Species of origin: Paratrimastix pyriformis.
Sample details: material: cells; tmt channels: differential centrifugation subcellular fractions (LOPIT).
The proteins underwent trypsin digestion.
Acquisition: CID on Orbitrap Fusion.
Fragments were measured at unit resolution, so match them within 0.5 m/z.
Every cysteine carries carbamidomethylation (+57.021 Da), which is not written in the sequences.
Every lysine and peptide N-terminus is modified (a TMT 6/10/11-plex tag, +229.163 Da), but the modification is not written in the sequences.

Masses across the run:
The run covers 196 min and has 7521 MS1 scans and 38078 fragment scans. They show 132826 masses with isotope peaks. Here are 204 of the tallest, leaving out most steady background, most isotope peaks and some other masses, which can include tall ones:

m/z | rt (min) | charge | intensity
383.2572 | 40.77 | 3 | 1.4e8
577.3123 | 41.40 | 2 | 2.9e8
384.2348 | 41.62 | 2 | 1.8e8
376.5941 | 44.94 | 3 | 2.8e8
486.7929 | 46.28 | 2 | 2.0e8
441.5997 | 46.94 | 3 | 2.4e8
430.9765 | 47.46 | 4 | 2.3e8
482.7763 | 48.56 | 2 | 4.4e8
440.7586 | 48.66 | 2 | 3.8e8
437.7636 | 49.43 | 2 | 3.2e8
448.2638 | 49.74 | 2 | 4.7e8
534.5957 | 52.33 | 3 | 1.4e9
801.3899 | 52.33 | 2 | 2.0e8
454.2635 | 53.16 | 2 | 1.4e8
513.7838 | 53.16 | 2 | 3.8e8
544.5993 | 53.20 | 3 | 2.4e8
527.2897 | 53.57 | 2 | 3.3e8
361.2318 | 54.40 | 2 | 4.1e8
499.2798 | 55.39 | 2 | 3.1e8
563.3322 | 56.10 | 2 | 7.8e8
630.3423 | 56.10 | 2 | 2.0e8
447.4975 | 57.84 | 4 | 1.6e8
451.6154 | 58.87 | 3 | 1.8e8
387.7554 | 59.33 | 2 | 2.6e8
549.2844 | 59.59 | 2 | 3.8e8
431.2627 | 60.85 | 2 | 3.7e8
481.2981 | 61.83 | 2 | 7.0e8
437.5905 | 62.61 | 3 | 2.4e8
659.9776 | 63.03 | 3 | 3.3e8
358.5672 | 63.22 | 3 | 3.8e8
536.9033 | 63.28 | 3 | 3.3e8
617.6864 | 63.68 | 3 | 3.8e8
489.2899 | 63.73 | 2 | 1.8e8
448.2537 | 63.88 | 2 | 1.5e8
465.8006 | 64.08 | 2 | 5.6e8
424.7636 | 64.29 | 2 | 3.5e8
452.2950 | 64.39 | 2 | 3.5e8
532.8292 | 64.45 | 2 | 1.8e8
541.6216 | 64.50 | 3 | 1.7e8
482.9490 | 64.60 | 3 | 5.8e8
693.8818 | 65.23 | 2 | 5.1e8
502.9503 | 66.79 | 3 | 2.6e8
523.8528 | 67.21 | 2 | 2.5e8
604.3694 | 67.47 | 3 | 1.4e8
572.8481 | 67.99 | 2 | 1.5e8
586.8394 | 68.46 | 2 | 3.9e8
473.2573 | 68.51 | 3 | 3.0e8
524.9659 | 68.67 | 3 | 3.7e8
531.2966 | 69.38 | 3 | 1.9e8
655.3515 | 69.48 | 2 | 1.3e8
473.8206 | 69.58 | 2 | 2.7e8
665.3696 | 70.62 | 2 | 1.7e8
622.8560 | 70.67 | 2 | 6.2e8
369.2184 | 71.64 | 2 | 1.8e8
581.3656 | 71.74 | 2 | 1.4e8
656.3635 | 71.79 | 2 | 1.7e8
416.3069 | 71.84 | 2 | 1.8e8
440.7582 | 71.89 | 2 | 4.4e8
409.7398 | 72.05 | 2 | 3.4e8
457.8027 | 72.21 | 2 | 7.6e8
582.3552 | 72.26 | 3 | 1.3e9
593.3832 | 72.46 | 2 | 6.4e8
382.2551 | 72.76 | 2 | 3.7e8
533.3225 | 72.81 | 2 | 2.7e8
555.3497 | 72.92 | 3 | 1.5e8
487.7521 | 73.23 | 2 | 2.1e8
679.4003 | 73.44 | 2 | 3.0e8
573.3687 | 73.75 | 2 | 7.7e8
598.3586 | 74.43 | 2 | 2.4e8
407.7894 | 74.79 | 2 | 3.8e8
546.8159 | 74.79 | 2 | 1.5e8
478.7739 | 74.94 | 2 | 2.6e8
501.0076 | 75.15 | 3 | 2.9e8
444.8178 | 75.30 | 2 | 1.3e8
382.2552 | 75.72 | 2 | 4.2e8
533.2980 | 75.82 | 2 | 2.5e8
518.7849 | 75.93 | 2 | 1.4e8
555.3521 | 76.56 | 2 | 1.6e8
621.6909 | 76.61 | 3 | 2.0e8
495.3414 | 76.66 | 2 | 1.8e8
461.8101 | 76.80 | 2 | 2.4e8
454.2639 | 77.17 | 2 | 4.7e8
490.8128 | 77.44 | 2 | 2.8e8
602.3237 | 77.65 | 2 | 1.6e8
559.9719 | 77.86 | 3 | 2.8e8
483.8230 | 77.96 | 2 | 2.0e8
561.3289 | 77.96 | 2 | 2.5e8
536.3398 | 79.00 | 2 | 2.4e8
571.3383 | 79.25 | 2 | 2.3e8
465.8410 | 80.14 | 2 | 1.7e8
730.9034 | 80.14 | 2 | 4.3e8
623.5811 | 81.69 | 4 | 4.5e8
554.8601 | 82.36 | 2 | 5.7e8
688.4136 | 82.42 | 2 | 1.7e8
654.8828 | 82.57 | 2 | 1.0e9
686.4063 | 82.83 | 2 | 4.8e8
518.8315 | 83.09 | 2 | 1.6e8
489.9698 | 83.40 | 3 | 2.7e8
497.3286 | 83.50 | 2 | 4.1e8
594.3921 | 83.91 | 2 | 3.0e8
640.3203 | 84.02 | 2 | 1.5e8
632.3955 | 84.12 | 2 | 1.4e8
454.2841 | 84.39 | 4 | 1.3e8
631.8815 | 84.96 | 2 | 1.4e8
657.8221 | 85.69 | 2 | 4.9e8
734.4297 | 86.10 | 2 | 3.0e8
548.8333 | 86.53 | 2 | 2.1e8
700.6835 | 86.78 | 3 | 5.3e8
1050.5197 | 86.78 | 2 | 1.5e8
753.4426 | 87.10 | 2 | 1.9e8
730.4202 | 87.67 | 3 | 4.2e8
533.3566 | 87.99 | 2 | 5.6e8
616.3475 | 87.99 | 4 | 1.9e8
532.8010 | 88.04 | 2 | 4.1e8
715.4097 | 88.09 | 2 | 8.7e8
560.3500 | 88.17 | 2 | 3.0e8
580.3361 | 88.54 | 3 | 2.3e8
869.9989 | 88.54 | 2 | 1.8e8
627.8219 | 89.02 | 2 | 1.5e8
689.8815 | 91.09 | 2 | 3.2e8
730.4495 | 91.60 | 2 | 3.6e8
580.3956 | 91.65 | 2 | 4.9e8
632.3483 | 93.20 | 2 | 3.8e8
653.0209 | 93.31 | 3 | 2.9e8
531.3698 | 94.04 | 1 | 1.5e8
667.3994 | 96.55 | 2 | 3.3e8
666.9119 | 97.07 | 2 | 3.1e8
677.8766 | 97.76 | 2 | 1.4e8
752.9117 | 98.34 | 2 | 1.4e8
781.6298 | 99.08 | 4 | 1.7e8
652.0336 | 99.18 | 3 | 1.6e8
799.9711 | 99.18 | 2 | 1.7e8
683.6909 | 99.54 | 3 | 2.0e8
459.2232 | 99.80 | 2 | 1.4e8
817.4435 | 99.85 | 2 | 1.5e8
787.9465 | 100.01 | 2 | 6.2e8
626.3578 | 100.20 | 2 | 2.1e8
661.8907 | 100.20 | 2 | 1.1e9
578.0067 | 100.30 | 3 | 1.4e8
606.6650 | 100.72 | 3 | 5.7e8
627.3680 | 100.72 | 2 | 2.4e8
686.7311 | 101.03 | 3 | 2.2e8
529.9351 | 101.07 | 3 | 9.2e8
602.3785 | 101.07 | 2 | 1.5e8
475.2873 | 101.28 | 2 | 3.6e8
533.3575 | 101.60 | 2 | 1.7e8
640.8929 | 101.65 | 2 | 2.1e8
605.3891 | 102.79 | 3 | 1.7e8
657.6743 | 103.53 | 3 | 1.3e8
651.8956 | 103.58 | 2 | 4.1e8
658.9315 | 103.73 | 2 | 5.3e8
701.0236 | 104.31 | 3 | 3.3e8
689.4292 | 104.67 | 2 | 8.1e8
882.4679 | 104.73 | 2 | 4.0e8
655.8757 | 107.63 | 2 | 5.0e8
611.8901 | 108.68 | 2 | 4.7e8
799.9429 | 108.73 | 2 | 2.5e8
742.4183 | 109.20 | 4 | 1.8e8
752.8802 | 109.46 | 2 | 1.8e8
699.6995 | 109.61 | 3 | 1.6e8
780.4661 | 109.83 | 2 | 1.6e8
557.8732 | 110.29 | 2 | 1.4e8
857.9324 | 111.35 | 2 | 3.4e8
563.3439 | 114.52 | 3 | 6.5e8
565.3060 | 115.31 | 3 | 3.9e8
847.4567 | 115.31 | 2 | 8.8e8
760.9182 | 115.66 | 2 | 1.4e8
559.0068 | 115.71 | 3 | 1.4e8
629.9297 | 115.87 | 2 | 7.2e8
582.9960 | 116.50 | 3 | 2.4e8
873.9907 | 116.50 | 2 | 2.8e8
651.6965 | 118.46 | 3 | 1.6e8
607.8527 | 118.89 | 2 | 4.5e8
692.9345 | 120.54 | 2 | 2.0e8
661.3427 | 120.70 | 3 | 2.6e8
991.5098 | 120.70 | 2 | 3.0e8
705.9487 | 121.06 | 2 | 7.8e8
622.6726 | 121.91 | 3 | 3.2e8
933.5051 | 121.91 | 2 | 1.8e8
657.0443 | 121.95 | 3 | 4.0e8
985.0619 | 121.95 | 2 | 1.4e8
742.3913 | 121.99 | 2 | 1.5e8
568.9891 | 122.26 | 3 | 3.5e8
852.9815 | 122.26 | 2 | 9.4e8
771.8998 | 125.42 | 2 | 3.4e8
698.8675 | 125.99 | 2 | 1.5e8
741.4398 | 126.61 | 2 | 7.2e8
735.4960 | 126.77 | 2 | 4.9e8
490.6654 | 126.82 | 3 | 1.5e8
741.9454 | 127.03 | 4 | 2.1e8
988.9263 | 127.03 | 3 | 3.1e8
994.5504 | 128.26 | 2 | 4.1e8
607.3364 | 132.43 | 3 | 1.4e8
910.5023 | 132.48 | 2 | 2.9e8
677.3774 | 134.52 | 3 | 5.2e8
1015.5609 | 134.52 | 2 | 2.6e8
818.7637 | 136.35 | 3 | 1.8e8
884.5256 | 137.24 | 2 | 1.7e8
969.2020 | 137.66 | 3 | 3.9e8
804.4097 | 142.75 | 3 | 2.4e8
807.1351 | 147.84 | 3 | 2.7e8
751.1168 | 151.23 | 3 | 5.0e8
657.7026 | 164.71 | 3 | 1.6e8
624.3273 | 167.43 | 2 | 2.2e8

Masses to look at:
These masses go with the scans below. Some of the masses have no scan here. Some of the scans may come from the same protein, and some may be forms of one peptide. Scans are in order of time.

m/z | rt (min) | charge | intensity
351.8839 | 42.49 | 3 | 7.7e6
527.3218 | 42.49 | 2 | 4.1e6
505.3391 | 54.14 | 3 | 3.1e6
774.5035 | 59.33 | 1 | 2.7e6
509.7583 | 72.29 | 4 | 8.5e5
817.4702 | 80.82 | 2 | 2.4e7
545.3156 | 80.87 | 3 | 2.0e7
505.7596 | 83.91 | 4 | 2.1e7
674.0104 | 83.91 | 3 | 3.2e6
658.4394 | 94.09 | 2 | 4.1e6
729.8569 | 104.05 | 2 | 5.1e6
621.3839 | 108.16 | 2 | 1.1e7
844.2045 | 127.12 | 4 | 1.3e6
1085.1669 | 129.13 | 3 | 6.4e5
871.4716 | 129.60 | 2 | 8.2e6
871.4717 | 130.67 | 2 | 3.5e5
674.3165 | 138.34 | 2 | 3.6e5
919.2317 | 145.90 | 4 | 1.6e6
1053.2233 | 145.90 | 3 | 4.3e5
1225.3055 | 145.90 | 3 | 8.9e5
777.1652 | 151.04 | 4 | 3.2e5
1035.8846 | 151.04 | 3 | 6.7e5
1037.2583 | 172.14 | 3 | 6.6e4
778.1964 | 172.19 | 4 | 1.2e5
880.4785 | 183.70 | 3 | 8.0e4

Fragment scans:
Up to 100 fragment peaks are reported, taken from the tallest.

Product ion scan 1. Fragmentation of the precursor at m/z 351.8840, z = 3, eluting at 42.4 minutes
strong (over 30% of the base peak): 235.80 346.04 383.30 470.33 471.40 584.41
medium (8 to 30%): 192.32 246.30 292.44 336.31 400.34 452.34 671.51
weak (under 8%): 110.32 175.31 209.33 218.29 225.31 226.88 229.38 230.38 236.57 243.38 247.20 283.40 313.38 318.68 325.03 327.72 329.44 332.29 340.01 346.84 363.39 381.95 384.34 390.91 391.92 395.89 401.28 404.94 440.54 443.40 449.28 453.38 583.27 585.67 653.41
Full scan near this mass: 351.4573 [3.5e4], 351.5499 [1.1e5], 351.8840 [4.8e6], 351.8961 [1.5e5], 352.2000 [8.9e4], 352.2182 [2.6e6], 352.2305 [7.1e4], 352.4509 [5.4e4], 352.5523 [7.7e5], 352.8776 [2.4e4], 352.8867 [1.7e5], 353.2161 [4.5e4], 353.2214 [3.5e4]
Proposed peptide: VAALSHAR
Est. probability: 99%
Protein: transketolase (PAPYR_458, A0ABQ8UYJ8)
Peak labels:
mz,ion
175.31,y_1
192.32,y_3(2+)
235.80,y_4(2+)
246.30,y_2
292.44,y_5(2+)
329.44,b_1
336.31,b_5(2+)
346.04,parent-H2O(3+)
383.30,y_3
384.34,y_3 M+1
395.89,b_6-H2O(2+)
400.34,b_2
401.28,b_2 M+1
404.94,b_6(2+)
440.54,b_7(2+)
452.34,y_4-H2O
470.33,y_4
471.40,b_3
583.27,y_5
584.41,b_4
671.51,b_5

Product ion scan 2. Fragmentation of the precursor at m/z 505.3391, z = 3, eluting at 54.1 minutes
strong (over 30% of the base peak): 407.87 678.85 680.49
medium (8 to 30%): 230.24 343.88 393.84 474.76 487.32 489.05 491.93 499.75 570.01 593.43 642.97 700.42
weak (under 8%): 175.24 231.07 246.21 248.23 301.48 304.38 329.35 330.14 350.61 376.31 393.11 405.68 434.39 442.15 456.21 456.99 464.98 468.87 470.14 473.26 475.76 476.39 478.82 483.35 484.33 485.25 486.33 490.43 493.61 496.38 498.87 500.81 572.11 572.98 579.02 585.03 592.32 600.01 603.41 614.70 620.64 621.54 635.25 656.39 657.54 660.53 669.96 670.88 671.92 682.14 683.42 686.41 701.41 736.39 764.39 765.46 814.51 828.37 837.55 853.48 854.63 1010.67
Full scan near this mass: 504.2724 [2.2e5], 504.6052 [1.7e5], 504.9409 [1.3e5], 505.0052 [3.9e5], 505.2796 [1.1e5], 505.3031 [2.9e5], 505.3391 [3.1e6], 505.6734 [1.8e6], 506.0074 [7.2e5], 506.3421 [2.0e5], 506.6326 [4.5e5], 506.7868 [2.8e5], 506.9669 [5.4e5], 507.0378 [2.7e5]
Proposed peptide: VKQPVQK
Est. probability: 99%
Protein: transketolase (PAPYR_458, A0ABQ8UYJ8)
Peak labels:
mz,ion
329.35,b_1
343.88,b_2(2+)
350.61,y_4(2+)
376.31,y_1
407.87,b_3(2+)
486.33,y_2-H2O
487.32,y_2-NH3
499.75,parent-H2O(3+)
570.01,b_6(2+)
593.43,y_6(2+)
603.41,y_3
700.42,y_4
701.41,y_4 M+1
814.51,b_3

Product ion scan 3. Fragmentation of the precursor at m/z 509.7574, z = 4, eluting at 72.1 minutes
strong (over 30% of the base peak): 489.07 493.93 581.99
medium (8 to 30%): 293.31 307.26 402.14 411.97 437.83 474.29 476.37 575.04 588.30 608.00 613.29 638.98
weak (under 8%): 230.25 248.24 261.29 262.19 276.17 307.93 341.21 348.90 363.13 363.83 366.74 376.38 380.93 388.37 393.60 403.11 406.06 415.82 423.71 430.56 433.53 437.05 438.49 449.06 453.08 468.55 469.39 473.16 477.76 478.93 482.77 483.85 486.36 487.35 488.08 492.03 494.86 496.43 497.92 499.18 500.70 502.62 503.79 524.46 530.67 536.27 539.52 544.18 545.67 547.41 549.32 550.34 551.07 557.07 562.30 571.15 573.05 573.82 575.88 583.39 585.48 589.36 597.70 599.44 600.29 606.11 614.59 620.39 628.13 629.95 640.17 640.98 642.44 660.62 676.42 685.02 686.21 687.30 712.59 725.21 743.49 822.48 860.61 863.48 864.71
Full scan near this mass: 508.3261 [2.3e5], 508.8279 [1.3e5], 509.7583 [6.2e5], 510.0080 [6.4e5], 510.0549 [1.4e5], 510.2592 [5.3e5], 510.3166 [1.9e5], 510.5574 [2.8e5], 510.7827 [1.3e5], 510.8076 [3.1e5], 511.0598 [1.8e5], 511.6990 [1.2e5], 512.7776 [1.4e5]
Proposed peptide: VM(+15.99)HFNPENPHWLNR
Est. probability: 99%
Protein: transketolase (PAPYR_458, A0ABQ8UYJ8)
Peak labels:
mz,ion
307.26,b_3(2+)
402.14,y_3
403.11,y_3 M+1
411.97,y_6(2+)
437.83,b_5(2+)
476.37,b_2
581.99,y_9(2+)
588.30,y_4
589.36,y_4 M+1
608.00,b_8(2+)
613.29,b_3
638.98,y_10(2+)
822.48,y_6

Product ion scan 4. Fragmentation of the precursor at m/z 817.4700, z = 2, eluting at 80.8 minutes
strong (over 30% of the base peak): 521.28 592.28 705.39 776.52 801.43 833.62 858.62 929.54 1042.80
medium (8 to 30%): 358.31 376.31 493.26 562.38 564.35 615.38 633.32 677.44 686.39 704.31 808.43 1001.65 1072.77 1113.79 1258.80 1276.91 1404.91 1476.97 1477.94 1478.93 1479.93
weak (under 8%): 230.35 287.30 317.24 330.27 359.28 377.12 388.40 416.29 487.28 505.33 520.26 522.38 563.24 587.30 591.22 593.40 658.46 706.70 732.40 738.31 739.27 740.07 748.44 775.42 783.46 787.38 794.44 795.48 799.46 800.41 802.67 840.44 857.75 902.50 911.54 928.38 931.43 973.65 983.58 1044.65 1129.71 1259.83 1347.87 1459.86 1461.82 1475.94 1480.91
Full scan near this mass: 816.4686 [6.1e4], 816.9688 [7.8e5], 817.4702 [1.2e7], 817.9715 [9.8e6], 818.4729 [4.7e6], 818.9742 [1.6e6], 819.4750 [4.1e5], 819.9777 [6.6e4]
Proposed peptide: GAYAIAGPAAGEK
Est. probability: 99%
Protein: transketolase (PAPYR_458, A0ABQ8UYJ8)
Peak labels:
mz,ion
287.30,b_1
330.27,a_2
358.31,b_2
376.31,y_1
377.12,y_1 M+1
487.28,y_2-H2O
493.26,a_3
505.33,y_2
521.28,b_3
522.38,b_3 M+1
562.38,y_3
563.24,y_3 M+1
564.35,a_4
592.28,b_4
593.40,b_4 M+1
615.38,y_4-H2O
633.32,y_4
677.44,a_5
686.39,y_5-H2O
704.31,y_5
705.39,b_5
748.44,a_6
776.52,b_6
801.43,y_6
808.43,parent-H2O(2+)
833.62,b_7
840.44,y_7-H2O
858.62,y_7
902.50,a_8
929.54,y_8
973.65,a_9
1001.65,b_9
1042.80,y_9
1044.65,a_10
1072.77,b_10
1113.79,y_10
1129.71,b_11
1258.80,b_12
1276.91,y_11
1347.87,y_12

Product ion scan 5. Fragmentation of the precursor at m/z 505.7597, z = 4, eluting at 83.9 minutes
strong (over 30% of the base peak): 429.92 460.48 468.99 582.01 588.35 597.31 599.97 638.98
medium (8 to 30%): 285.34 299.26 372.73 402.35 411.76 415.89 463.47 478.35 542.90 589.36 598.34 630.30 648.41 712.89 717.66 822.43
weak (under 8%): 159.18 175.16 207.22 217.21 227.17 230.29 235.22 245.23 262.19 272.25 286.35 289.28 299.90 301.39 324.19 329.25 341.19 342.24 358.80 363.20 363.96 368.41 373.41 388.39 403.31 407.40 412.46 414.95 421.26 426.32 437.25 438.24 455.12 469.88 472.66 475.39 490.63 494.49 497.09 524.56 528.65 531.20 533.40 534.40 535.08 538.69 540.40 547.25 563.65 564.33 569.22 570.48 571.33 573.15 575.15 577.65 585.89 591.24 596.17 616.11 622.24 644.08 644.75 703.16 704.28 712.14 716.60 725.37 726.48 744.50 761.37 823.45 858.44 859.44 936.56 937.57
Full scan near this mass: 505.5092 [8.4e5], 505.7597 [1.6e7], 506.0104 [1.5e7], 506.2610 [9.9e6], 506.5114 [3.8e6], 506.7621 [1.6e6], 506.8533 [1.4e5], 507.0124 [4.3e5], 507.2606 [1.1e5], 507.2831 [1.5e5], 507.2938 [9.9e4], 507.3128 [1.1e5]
Against scan 3, this peptide measures about 15.99 Da lighter. Shared peaks include scan 3's y_3, y_4, y_6, y_6(2+), y_9(2+) and y_10(2+). Shifted by that mass, divided by the ion's charge: that scan's b_3 to 597.31, b_3(2+) to 299.26, b_5(2+) to 429.92, b_8(2+) to 599.97.
Proposed peptide: VMHFNPENPHWLNR
Est. probability: 99%
Protein: transketolase (PAPYR_458, A0ABQ8UYJ8)
Peak labels:
mz,ion
175.16,y_1
289.28,y_2
299.26,b_3(2+)
329.25,b_1
372.73,b_4(2+)
402.35,y_3
403.31,y_3 M+1
411.76,y_6(2+)
429.92,b_5(2+)
460.48,b_2 or y_7-NH3(2+)
468.99,y_7(2+)
478.35,b_6(2+) or b_10(3+)
533.40,y_8(2+)
542.90,b_7(2+)
582.01,y_9(2+)
588.35,y_4
589.36,y_4 M+1
597.31,b_3
598.34,b_3 M+1
599.97,b_8(2+)
630.30,y_10-NH3(2+) or y_10-H2O(2+)
638.98,y_10(2+)
648.41,b_9(2+)
725.37,y_5
726.48,y_5 M+1
744.50,b_4
822.43,y_6
823.45,y_6 M+1
858.44,b_5
859.44,b_5 M+1
936.56,y_7
937.57,y_7 M+1

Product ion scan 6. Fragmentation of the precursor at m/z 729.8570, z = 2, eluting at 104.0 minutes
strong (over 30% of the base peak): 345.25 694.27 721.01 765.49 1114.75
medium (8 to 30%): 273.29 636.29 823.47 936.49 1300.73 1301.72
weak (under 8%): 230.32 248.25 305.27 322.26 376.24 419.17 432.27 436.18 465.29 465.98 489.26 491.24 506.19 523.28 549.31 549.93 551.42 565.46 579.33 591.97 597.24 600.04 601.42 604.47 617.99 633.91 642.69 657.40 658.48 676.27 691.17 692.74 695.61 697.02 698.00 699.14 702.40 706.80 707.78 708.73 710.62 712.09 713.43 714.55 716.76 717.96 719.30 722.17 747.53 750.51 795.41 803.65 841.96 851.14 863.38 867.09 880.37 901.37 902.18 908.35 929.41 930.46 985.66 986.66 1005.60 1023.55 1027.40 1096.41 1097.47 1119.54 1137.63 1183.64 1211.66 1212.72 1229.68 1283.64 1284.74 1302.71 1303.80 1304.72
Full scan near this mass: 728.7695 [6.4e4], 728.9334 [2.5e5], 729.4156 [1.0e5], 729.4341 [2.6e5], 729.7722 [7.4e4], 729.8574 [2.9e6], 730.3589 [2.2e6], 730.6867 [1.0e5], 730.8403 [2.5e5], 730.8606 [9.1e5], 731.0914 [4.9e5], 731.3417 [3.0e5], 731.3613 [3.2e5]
Proposed peptide: N(+0.98)SFDEISNFR
Est. probability: 99%
Protein: transketolase (PAPYR_458, A0ABQ8UYJ8)
Peak labels:
mz,ion
345.25,b_1
432.27,b_2
579.33,b_3
636.29,y_5
694.27,b_4
721.01,parent-H2O(2+)
747.53,y_6-H2O
765.49,y_6
823.47,b_5
880.37,y_7
936.49,b_6
1005.60,b_7-H2O
1023.55,b_7
1114.75,y_9
1137.63,b_8
1284.74,b_9

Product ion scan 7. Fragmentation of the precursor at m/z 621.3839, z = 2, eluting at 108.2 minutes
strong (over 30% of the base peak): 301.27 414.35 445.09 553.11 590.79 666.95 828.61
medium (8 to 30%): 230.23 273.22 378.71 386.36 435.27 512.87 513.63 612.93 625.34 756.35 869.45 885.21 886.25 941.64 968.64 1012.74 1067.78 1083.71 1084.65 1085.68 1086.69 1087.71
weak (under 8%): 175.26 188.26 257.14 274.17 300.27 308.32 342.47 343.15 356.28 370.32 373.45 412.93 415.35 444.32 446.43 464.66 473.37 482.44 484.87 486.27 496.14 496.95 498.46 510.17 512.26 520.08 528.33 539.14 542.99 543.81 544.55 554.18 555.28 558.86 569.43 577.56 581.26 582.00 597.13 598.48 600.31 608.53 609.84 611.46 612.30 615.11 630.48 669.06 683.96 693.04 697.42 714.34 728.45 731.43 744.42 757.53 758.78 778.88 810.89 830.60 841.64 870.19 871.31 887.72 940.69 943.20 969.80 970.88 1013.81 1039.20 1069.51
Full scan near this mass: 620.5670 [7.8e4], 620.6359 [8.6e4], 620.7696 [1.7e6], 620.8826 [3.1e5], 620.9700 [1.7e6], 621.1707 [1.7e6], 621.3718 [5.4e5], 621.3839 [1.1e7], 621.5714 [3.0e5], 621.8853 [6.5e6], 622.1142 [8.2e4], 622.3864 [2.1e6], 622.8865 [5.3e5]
Proposed peptide: ALPNMLVVR
Est. probability: 99%
Protein: transketolase (PAPYR_458, A0ABQ8UYJ8)
Peak labels:
mz,ion
257.14,y_2-NH3
273.22,a_1
301.27,b_1
356.28,y_3-NH3
373.45,y_3
386.36,a_2
414.35,b_2
415.35,b_2 M+1
486.27,y_4
600.31,y_5-NH3
625.34,b_4
731.43,y_6
756.35,b_5
757.53,b_5 M+1
828.61,y_7
841.64,a_6
869.45,b_6
940.69,a_7
941.64,y_8
968.64,b_7
969.80,b_7 M+1
1067.78,b_8

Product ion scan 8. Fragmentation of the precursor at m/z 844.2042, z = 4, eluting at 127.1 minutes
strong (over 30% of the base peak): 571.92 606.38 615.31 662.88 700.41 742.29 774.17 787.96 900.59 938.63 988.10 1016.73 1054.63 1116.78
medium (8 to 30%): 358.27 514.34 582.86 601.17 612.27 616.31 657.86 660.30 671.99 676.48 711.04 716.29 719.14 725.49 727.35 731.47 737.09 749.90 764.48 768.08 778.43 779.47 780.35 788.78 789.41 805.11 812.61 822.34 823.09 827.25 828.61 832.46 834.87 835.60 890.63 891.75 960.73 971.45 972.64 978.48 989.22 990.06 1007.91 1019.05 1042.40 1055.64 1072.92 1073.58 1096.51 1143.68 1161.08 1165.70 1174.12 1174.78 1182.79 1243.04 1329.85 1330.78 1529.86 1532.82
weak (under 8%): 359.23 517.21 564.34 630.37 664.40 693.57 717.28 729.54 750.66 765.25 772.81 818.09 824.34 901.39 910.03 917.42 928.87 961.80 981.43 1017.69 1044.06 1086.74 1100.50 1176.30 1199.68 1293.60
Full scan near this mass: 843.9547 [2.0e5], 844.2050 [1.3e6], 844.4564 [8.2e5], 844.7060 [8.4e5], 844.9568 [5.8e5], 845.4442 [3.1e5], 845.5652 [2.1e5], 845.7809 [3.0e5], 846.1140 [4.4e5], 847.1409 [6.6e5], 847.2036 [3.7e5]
Proposed peptide: AIYVLTHDSIGVGEDGPTHQPVEVLTQLR
Est. probability: 99%
Protein: transketolase (PAPYR_458, A0ABQ8UYJ8)
Peak labels:
mz,ion
514.34,b_7(2+)
517.21,y_4
564.34,y_15(3+)
571.92,b_8(2+)
615.31,b_9(2+)
630.37,y_5
671.99,b_10(2+)
676.48,b_4
700.41,b_11(2+)
711.04,y_12(2+)
729.54,y_6
749.90,b_12(2+)
774.17,b_20(3+)
787.96,y_14(2+)
789.41,b_5
890.63,b_6
891.75,b_6 M+1
900.59,b_15(2+)
910.03,y_16(2+)
938.63,y_17(2+)
988.10,y_18(2+)
1016.73,y_19(2+)
1054.63,y_9
1055.64,y_9 M+1
1096.51,b_19(2+)
1116.78,y_21(2+)
1161.08,b_20(2+)
1174.12,y_22(2+)
1182.79,y_10
1243.04,y_23(2+)

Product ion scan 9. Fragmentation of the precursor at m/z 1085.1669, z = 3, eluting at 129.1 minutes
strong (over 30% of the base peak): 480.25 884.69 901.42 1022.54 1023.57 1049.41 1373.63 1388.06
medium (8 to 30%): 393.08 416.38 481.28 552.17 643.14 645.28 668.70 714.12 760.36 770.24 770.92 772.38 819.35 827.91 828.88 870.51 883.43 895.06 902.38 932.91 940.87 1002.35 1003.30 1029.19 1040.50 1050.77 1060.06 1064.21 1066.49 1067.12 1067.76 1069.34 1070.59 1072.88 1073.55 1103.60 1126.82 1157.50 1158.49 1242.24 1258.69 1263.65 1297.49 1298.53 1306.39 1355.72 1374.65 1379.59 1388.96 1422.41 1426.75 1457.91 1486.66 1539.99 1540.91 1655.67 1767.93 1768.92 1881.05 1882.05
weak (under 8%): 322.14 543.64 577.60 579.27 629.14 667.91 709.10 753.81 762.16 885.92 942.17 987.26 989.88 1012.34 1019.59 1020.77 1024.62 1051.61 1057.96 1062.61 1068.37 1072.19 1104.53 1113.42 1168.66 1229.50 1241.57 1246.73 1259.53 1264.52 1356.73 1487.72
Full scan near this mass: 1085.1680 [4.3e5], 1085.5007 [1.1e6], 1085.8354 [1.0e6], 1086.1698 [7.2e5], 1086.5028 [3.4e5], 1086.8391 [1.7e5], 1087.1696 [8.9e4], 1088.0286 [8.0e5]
Proposed peptide: QTSVDNQTCYLDILDTAGQEEYSAM(+15.99)R
Est. probability: 99%
Protein: transketolase (PAPYR_458, A0ABQ8UYJ8)
Peak labels:
mz,ion
480.25,y_4
481.28,y_4 M+1
579.27,y_10(2+)
645.28,b_4
760.36,b_5
772.38,y_6
883.43,y_7-H2O
884.69,b_13(2+)
901.42,y_7
902.38,y_7 M+1
940.87,b_14(2+)
1049.41,b_16(2+)
1067.12,y_18-H2O(2+)
1103.60,b_8
1104.53,b_8 M+1
1126.82,y_19(2+)
1157.50,y_10
1158.49,y_10 M+1
1246.73,b_9-NH3
1258.69,y_11
1259.53,y_11 M+1
1263.65,b_9
1264.52,b_9 M+1
1306.39,b_21(2+)
1373.63,y_12
1374.65,y_12 M+1
1388.06,b_22(2+)
1422.41,b_23-H2O(2+)
1426.75,b_10
1457.91,b_24-H2O(2+)
1486.66,y_13
1487.72,y_13 M+1
1767.93,b_13
1768.92,b_13 M+1
1881.05,b_14
1882.05,b_14 M+1

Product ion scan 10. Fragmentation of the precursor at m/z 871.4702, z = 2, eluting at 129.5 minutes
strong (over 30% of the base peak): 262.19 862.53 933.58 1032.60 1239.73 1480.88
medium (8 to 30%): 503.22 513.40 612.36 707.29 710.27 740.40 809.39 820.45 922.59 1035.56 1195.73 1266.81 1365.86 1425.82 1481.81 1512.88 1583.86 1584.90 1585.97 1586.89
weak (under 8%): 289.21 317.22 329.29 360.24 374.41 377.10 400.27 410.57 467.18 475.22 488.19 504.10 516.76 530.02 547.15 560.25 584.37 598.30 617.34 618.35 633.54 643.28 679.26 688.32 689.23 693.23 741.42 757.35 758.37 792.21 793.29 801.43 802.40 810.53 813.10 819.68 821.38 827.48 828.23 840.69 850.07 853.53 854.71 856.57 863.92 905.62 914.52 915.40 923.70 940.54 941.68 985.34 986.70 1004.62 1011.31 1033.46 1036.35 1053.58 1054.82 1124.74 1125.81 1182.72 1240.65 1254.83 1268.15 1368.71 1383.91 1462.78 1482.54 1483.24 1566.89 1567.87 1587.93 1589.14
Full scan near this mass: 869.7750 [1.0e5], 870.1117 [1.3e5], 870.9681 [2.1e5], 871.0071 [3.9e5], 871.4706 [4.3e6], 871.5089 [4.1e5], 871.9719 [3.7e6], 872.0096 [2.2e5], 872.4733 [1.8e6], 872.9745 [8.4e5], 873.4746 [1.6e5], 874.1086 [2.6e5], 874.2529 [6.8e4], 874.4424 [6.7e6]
Proposed peptide: SGEGFLLVYAVDSR
Est. probability: 99%
Protein: transketolase (PAPYR_458, A0ABQ8UYJ8)
Peak labels:
mz,ion
262.19,y_2
289.21,a_1
317.22,b_1
360.24,y_3-NH3
374.41,b_2
475.22,a_3
503.22,b_3
504.10,b_3 M+1
560.25,b_4
707.29,b_5
710.27,y_6
809.39,y_7
810.53,y_7 M+1
820.45,b_6
821.38,b_6 M+1
862.53,parent-H2O(2+)
922.59,y_8
923.70,y_8 M+1
933.58,b_7
1004.62,a_8
1032.60,b_8
1033.46,b_8 M+1
1035.56,y_9
1182.72,y_10
1195.73,b_9
1239.73,y_11
1240.65,y_11 M+1
1266.81,b_10
1365.86,b_11
1368.71,y_12
1425.82,y_13
1462.78,b_12-H2O
1480.88,b_12
1481.81,b_12 M+1
1567.87,b_13

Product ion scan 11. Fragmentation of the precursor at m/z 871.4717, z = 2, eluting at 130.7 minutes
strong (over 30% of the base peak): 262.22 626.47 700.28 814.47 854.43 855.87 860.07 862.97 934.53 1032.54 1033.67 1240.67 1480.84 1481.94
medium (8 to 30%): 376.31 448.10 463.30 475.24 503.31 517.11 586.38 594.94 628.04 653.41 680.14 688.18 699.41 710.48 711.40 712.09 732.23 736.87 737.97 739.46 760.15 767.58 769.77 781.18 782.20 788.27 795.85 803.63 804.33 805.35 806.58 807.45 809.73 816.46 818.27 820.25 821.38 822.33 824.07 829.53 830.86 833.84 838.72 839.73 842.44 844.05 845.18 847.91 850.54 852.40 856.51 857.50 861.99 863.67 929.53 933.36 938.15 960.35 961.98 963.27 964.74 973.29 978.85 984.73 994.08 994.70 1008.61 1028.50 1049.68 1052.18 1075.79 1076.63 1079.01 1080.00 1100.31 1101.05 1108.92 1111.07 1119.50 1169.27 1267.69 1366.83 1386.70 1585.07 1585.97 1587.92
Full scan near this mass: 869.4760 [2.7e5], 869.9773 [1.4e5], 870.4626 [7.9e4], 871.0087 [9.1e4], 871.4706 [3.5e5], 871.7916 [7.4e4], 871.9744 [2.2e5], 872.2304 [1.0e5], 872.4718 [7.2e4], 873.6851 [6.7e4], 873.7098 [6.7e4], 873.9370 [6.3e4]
Same precursor as scan 10. The peaks in common include scan 10's b_3, b_8, b_12, y_2 and y_6.
Proposed peptide: SGEGFLLVYAVDSR
Est. probability: 90%
Protein: transketolase (PAPYR_458, A0ABQ8UYJ8)
Peak labels:
mz,ion
262.22,y_2
475.24,a_3
503.31,b_3
710.48,y_6
1032.54,b_8
1480.84,b_12

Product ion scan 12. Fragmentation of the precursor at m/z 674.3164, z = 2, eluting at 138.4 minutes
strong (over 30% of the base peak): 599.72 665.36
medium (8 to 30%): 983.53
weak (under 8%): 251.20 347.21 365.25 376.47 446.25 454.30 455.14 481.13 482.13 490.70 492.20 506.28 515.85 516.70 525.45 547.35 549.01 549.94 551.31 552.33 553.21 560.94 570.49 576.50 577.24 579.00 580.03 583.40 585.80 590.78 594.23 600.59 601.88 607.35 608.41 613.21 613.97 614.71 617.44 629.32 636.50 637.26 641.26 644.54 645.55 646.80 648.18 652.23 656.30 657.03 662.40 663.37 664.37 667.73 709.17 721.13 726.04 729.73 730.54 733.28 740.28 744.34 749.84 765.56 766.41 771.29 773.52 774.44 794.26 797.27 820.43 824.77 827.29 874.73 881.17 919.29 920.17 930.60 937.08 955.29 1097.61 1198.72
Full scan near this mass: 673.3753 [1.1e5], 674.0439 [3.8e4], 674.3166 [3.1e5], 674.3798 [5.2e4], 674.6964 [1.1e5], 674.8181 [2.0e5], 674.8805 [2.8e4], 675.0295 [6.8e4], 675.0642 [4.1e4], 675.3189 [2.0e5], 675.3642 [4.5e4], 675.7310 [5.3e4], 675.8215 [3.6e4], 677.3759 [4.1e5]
Proposed peptide: FEAYGWNTM
Est. probability: 99%
Protein: transketolase (PAPYR_458, A0ABQ8UYJ8)
Peak labels:
mz,ion
251.20,y_2
347.21,y_3-H2O
365.25,y_3
608.41,y_5
665.36,parent-H2O(2+)
771.29,y_6
983.53,b_6
1097.61,b_7

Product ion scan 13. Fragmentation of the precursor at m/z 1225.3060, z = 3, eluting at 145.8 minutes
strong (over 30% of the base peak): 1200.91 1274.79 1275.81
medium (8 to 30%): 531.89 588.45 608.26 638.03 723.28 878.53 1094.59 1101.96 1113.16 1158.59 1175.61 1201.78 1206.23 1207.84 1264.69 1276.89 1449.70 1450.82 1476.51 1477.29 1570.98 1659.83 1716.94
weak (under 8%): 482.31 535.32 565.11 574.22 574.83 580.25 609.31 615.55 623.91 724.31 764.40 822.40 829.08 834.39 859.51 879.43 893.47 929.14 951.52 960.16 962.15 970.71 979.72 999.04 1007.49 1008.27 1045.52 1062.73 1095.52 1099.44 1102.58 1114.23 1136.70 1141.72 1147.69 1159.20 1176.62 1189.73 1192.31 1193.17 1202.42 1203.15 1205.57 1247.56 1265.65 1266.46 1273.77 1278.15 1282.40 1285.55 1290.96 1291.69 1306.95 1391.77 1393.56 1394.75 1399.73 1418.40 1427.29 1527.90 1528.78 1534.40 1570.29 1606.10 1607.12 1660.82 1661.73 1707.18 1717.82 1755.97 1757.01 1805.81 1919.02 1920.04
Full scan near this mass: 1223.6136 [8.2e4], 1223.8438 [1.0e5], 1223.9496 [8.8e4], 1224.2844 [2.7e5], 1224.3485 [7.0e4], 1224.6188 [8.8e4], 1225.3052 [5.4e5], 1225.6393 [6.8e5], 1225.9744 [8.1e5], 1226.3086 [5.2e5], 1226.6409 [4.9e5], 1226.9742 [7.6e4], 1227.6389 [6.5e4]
Proposed peptide: LAGHPENNLVPGVEVTTGPLGQGISNAVGMAMASR
Est. probability: 99%
Protein: transketolase (PAPYR_458, A0ABQ8UYJ8)
Peak labels:
mz,ion
531.89,b_8(2+)
535.32,y_5
588.45,b_9(2+)
608.26,b_4
609.31,b_4 M+1
638.03,b_10(2+)
723.28,y_7
724.31,y_7 M+1
822.40,y_8
878.53,b_15(2+)
893.47,y_9
960.16,y_20(2+)
979.72,b_17(2+)
1007.49,y_10
1045.52,b_8-NH3
1094.59,y_11
1095.52,y_11 M+1
1113.16,b_20(2+)
1141.72,b_21(2+)
1147.69,a_9
1158.59,b_9-NH3
1175.61,b_9
1176.62,b_9 M+1
1200.91,y_25(2+)
1264.69,y_13
1265.65,y_13 M+1
1274.79,b_10
1275.81,b_10 M+1
1306.95,y_27(2+)
1449.70,y_15
1450.82,y_15 M+1
1476.51,b_28(2+)
1527.90,b_13
1528.78,b_13 M+1
1659.83,y_17
1660.82,y_17 M+1
1716.94,y_18
1717.82,y_18 M+1
1755.97,b_15
1757.01,b_15 M+1
1919.02,y_20
1920.04,y_20 M+1

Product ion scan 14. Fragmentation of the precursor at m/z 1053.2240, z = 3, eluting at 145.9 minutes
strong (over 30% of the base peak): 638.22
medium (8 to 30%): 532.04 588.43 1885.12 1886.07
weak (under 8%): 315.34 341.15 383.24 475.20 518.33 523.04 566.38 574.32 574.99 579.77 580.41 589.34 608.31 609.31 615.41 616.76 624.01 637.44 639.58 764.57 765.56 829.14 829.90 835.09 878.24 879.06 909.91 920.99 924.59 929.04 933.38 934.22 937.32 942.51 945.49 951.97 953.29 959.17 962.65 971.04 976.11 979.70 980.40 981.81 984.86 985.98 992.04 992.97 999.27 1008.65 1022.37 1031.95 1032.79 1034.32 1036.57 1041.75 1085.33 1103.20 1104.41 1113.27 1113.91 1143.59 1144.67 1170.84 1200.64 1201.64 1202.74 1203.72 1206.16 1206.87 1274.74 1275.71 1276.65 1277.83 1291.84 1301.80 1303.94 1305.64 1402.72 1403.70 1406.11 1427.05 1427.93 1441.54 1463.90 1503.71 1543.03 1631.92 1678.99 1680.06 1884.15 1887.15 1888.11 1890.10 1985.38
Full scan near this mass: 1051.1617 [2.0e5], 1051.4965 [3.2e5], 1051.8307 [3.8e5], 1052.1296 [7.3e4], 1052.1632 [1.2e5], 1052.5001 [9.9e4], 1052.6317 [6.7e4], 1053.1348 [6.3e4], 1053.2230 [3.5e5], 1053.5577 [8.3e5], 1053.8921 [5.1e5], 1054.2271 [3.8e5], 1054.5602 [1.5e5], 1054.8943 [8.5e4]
Relative to scan 13, this peptide measures about 516.25 Da lighter. The two peak together, so the shorter may have broken off the longer in the ion source. The peaks in common include scan 13's b_4, b_8(2+), b_9(2+), b_10, b_10(2+) and b_17(2+). Moved by the same mass: scan 13's y_18 to 1200.64 (y_13 here).
Proposed peptide: LAGHPENNLVPGVEVTTGPLGQGISNAVGM
Est. probability: 90%
Protein: transketolase (PAPYR_458, A0ABQ8UYJ8)
Peak labels:
mz,ion
532.04,b_8(2+)
580.41,a_4
588.43,b_9(2+)
608.31,b_4
609.31,b_4 M+1
638.22,b_10(2+)
764.57,b_13(2+)
829.14,b_14(2+)
979.70,b_17(2+)
1200.64,y_13
1201.64,y_13 M+1
1274.74,b_10
1884.15,y_20

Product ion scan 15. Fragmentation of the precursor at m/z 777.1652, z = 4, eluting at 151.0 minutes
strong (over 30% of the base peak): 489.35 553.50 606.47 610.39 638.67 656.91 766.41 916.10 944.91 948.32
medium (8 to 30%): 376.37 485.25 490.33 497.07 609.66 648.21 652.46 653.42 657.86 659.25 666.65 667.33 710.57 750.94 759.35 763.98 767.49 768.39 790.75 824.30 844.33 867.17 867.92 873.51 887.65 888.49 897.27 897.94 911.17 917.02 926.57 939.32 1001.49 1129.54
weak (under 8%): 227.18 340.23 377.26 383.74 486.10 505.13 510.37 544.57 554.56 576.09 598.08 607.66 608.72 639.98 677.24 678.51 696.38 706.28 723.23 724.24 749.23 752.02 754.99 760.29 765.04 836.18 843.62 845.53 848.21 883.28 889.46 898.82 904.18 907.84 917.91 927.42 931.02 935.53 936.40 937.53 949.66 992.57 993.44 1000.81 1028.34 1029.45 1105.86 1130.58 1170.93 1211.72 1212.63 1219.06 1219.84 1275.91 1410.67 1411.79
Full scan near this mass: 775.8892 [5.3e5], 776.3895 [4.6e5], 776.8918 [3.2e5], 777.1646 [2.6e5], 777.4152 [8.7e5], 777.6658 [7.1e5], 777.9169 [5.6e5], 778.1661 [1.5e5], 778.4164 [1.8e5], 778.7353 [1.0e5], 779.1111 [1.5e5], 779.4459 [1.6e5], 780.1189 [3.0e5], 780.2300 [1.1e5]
Proposed peptide: ALAPALPELLGGSCDVTPSTCNYLK
Est. probability: 99%
Protein: transketolase (PAPYR_458, A0ABQ8UYJ8)
Peak labels:
mz,ion
376.37,y_1
377.26,y_1 M+1
485.25,b_3
486.10,b_3 M+1
489.35,y_2
490.33,y_2 M+1
553.50,b_9(2+)
606.47,y_8(2+)
652.46,y_3
653.42,b_5
656.91,y_9(2+)
667.33,b_12(2+)
710.57,b_13(2+)
763.98,y_11(2+)
766.41,y_4 or b_6
790.75,b_14(2+)
844.33,y_12(2+)
887.65,y_13(2+)
897.94,b_16(2+)
916.10,y_14(2+)
926.57,y_5
927.42,y_5 M+1
944.91,y_15(2+)
948.32,b_17(2+)
992.57,b_8
1211.72,y_8
1212.63,y_8 M+1

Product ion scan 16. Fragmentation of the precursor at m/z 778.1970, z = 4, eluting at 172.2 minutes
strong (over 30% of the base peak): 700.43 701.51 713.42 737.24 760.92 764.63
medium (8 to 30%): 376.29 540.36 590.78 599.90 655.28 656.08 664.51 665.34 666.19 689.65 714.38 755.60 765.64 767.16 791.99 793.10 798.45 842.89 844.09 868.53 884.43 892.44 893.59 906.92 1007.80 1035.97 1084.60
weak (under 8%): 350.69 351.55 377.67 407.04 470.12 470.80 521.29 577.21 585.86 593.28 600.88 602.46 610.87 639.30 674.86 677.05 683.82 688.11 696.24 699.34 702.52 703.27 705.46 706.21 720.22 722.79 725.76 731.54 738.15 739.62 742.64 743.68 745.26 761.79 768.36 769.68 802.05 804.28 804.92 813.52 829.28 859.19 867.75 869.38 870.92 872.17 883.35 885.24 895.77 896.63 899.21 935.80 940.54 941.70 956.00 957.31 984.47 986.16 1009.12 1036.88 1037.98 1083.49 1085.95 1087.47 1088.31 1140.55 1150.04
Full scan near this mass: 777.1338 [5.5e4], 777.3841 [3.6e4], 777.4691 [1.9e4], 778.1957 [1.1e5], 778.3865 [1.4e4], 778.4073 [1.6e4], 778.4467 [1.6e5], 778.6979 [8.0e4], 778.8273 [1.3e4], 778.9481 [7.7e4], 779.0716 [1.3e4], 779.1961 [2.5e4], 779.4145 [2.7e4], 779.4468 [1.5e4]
Proposed peptide: ADLILIATGTEVTPCVEAAAALPNLK
Est. probability: 99%
Protein: transketolase (PAPYR_458, A0ABQ8UYJ8)
Peak labels:
mz,ion
376.29,y_1
599.90,b_10(2+)
664.51,b_11(2+)
700.43,y_4
701.51,y_4 M+1
755.60,b_13-H2O(2+) or b_5
764.63,b_13(2+)
791.99,y_13(2+)
813.52,y_5
842.89,y_14(2+)
868.53,b_6
869.38,b_6 M+1
892.44,y_15(2+)
1035.97,y_18(2+)

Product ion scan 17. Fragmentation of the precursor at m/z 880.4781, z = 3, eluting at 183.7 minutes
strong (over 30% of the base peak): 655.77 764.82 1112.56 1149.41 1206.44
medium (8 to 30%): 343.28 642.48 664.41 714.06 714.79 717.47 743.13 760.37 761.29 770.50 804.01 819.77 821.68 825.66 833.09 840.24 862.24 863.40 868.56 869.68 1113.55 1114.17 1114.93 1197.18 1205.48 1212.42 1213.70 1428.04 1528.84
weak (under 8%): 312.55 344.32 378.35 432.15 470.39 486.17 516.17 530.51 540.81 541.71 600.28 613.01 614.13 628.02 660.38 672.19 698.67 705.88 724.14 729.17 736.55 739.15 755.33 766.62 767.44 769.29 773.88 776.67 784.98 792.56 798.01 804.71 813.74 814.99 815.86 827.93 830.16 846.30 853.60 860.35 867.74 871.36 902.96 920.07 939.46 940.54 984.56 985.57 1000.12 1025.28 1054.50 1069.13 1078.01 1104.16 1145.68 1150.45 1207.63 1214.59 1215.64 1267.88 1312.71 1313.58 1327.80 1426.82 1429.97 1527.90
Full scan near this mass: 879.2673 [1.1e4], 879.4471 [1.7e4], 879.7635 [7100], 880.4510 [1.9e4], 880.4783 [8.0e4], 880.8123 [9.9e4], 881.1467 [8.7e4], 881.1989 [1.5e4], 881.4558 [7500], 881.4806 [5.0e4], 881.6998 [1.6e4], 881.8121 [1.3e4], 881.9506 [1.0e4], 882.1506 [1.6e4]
Against scan 16, this peptide measures about 470.35 Da lighter. Recurring here: that scan's b_6, b_11(2+) and b_13(2+). Moved by the same mass: scan 16's y_5 to 343.28 (y_3 here).
Proposed peptide: ADLILIATGTEVTPCVEAAAALPN
Est. probability: 90%
Protein: transketolase (PAPYR_458, A0ABQ8UYJ8)
Peak labels:
mz,ion
343.28,y_3
642.48,b_4
664.41,b_11(2+)
714.06,b_12(2+)
764.82,b_13(2+)
804.01,b_14-H2O(2+)
868.56,b_6
1112.56,y_11
1113.55,y_11 M+1
1149.41,b_21(2+)
1213.70,y_12
1214.59,y_12 M+1
1312.71,y_13
1327.80,b_11
1426.82,b_12
1527.90,b_13
1528.84,b_13 M+1

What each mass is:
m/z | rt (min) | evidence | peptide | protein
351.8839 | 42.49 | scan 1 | VAALSHAR | transketolase (A0ABQ8UYJ8)
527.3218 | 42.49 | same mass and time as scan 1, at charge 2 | VAALSHAR | transketolase (A0ABQ8UYJ8)
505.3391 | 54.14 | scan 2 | VKQPVQK | transketolase (A0ABQ8UYJ8)
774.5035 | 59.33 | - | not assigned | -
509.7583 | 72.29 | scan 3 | VM(+15.99)HFNPENPHWLNR | transketolase (A0ABQ8UYJ8)
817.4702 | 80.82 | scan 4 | GAYAIAGPAAGEK | transketolase (A0ABQ8UYJ8)
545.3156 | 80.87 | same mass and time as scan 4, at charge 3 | GAYAIAGPAAGEK | transketolase (A0ABQ8UYJ8)
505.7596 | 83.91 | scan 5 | VMHFNPENPHWLNR | transketolase (A0ABQ8UYJ8)
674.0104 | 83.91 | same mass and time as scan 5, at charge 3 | VMHFNPENPHWLNR | transketolase (A0ABQ8UYJ8)
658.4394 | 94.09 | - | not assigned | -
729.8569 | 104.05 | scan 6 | N(+0.98)SFDEISNFR | transketolase (A0ABQ8UYJ8)
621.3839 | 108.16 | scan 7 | ALPNMLVVR | transketolase (A0ABQ8UYJ8)
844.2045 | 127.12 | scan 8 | AIYVLTHDSIGVGEDGPTHQPVEVLTQLR | transketolase (A0ABQ8UYJ8)
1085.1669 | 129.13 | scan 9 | QTSVDNQTCYLDILDTAGQEEYSAM(+15.99)R | transketolase (A0ABQ8UYJ8)
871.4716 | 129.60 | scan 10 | SGEGFLLVYAVDSR | transketolase (A0ABQ8UYJ8)
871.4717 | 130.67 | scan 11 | SGEGFLLVYAVDSR | transketolase (A0ABQ8UYJ8)
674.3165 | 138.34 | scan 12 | FEAYGWNTM | transketolase (A0ABQ8UYJ8)
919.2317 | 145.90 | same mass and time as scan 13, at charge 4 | LAGHPENNLVPGVEVTTGPLGQGISNAVGMAMASR | transketolase (A0ABQ8UYJ8)
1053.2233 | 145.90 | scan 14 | LAGHPENNLVPGVEVTTGPLGQGISNAVGM | transketolase (A0ABQ8UYJ8)
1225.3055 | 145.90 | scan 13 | LAGHPENNLVPGVEVTTGPLGQGISNAVGMAMASR | transketolase (A0ABQ8UYJ8)
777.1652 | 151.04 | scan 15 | ALAPALPELLGGSCDVTPSTCNYLK | transketolase (A0ABQ8UYJ8)
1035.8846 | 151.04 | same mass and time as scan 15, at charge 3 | ALAPALPELLGGSCDVTPSTCNYLK | transketolase (A0ABQ8UYJ8)
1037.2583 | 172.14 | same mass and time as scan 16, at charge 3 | ADLILIATGTEVTPCVEAAAALPNLK | transketolase (A0ABQ8UYJ8)
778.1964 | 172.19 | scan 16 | ADLILIATGTEVTPCVEAAAALPNLK | transketolase (A0ABQ8UYJ8)
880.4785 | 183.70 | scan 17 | ADLILIATGTEVTPCVEAAAALPN | transketolase (A0ABQ8UYJ8)

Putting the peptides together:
- Scans 1, 2, 3, 4, 5, 6, 7, 8, 9, 10, 11, 12, 13, 14, 15, 16 and 17: 15 peptides of transketolase (PAPYR_458, A0ABQ8UYJ8). These scans cover residues 13-38, 44-67, 138-144, 218-231, 271-305, 379-387, 544-568, 626-671 and 715-753 of its 854 residues.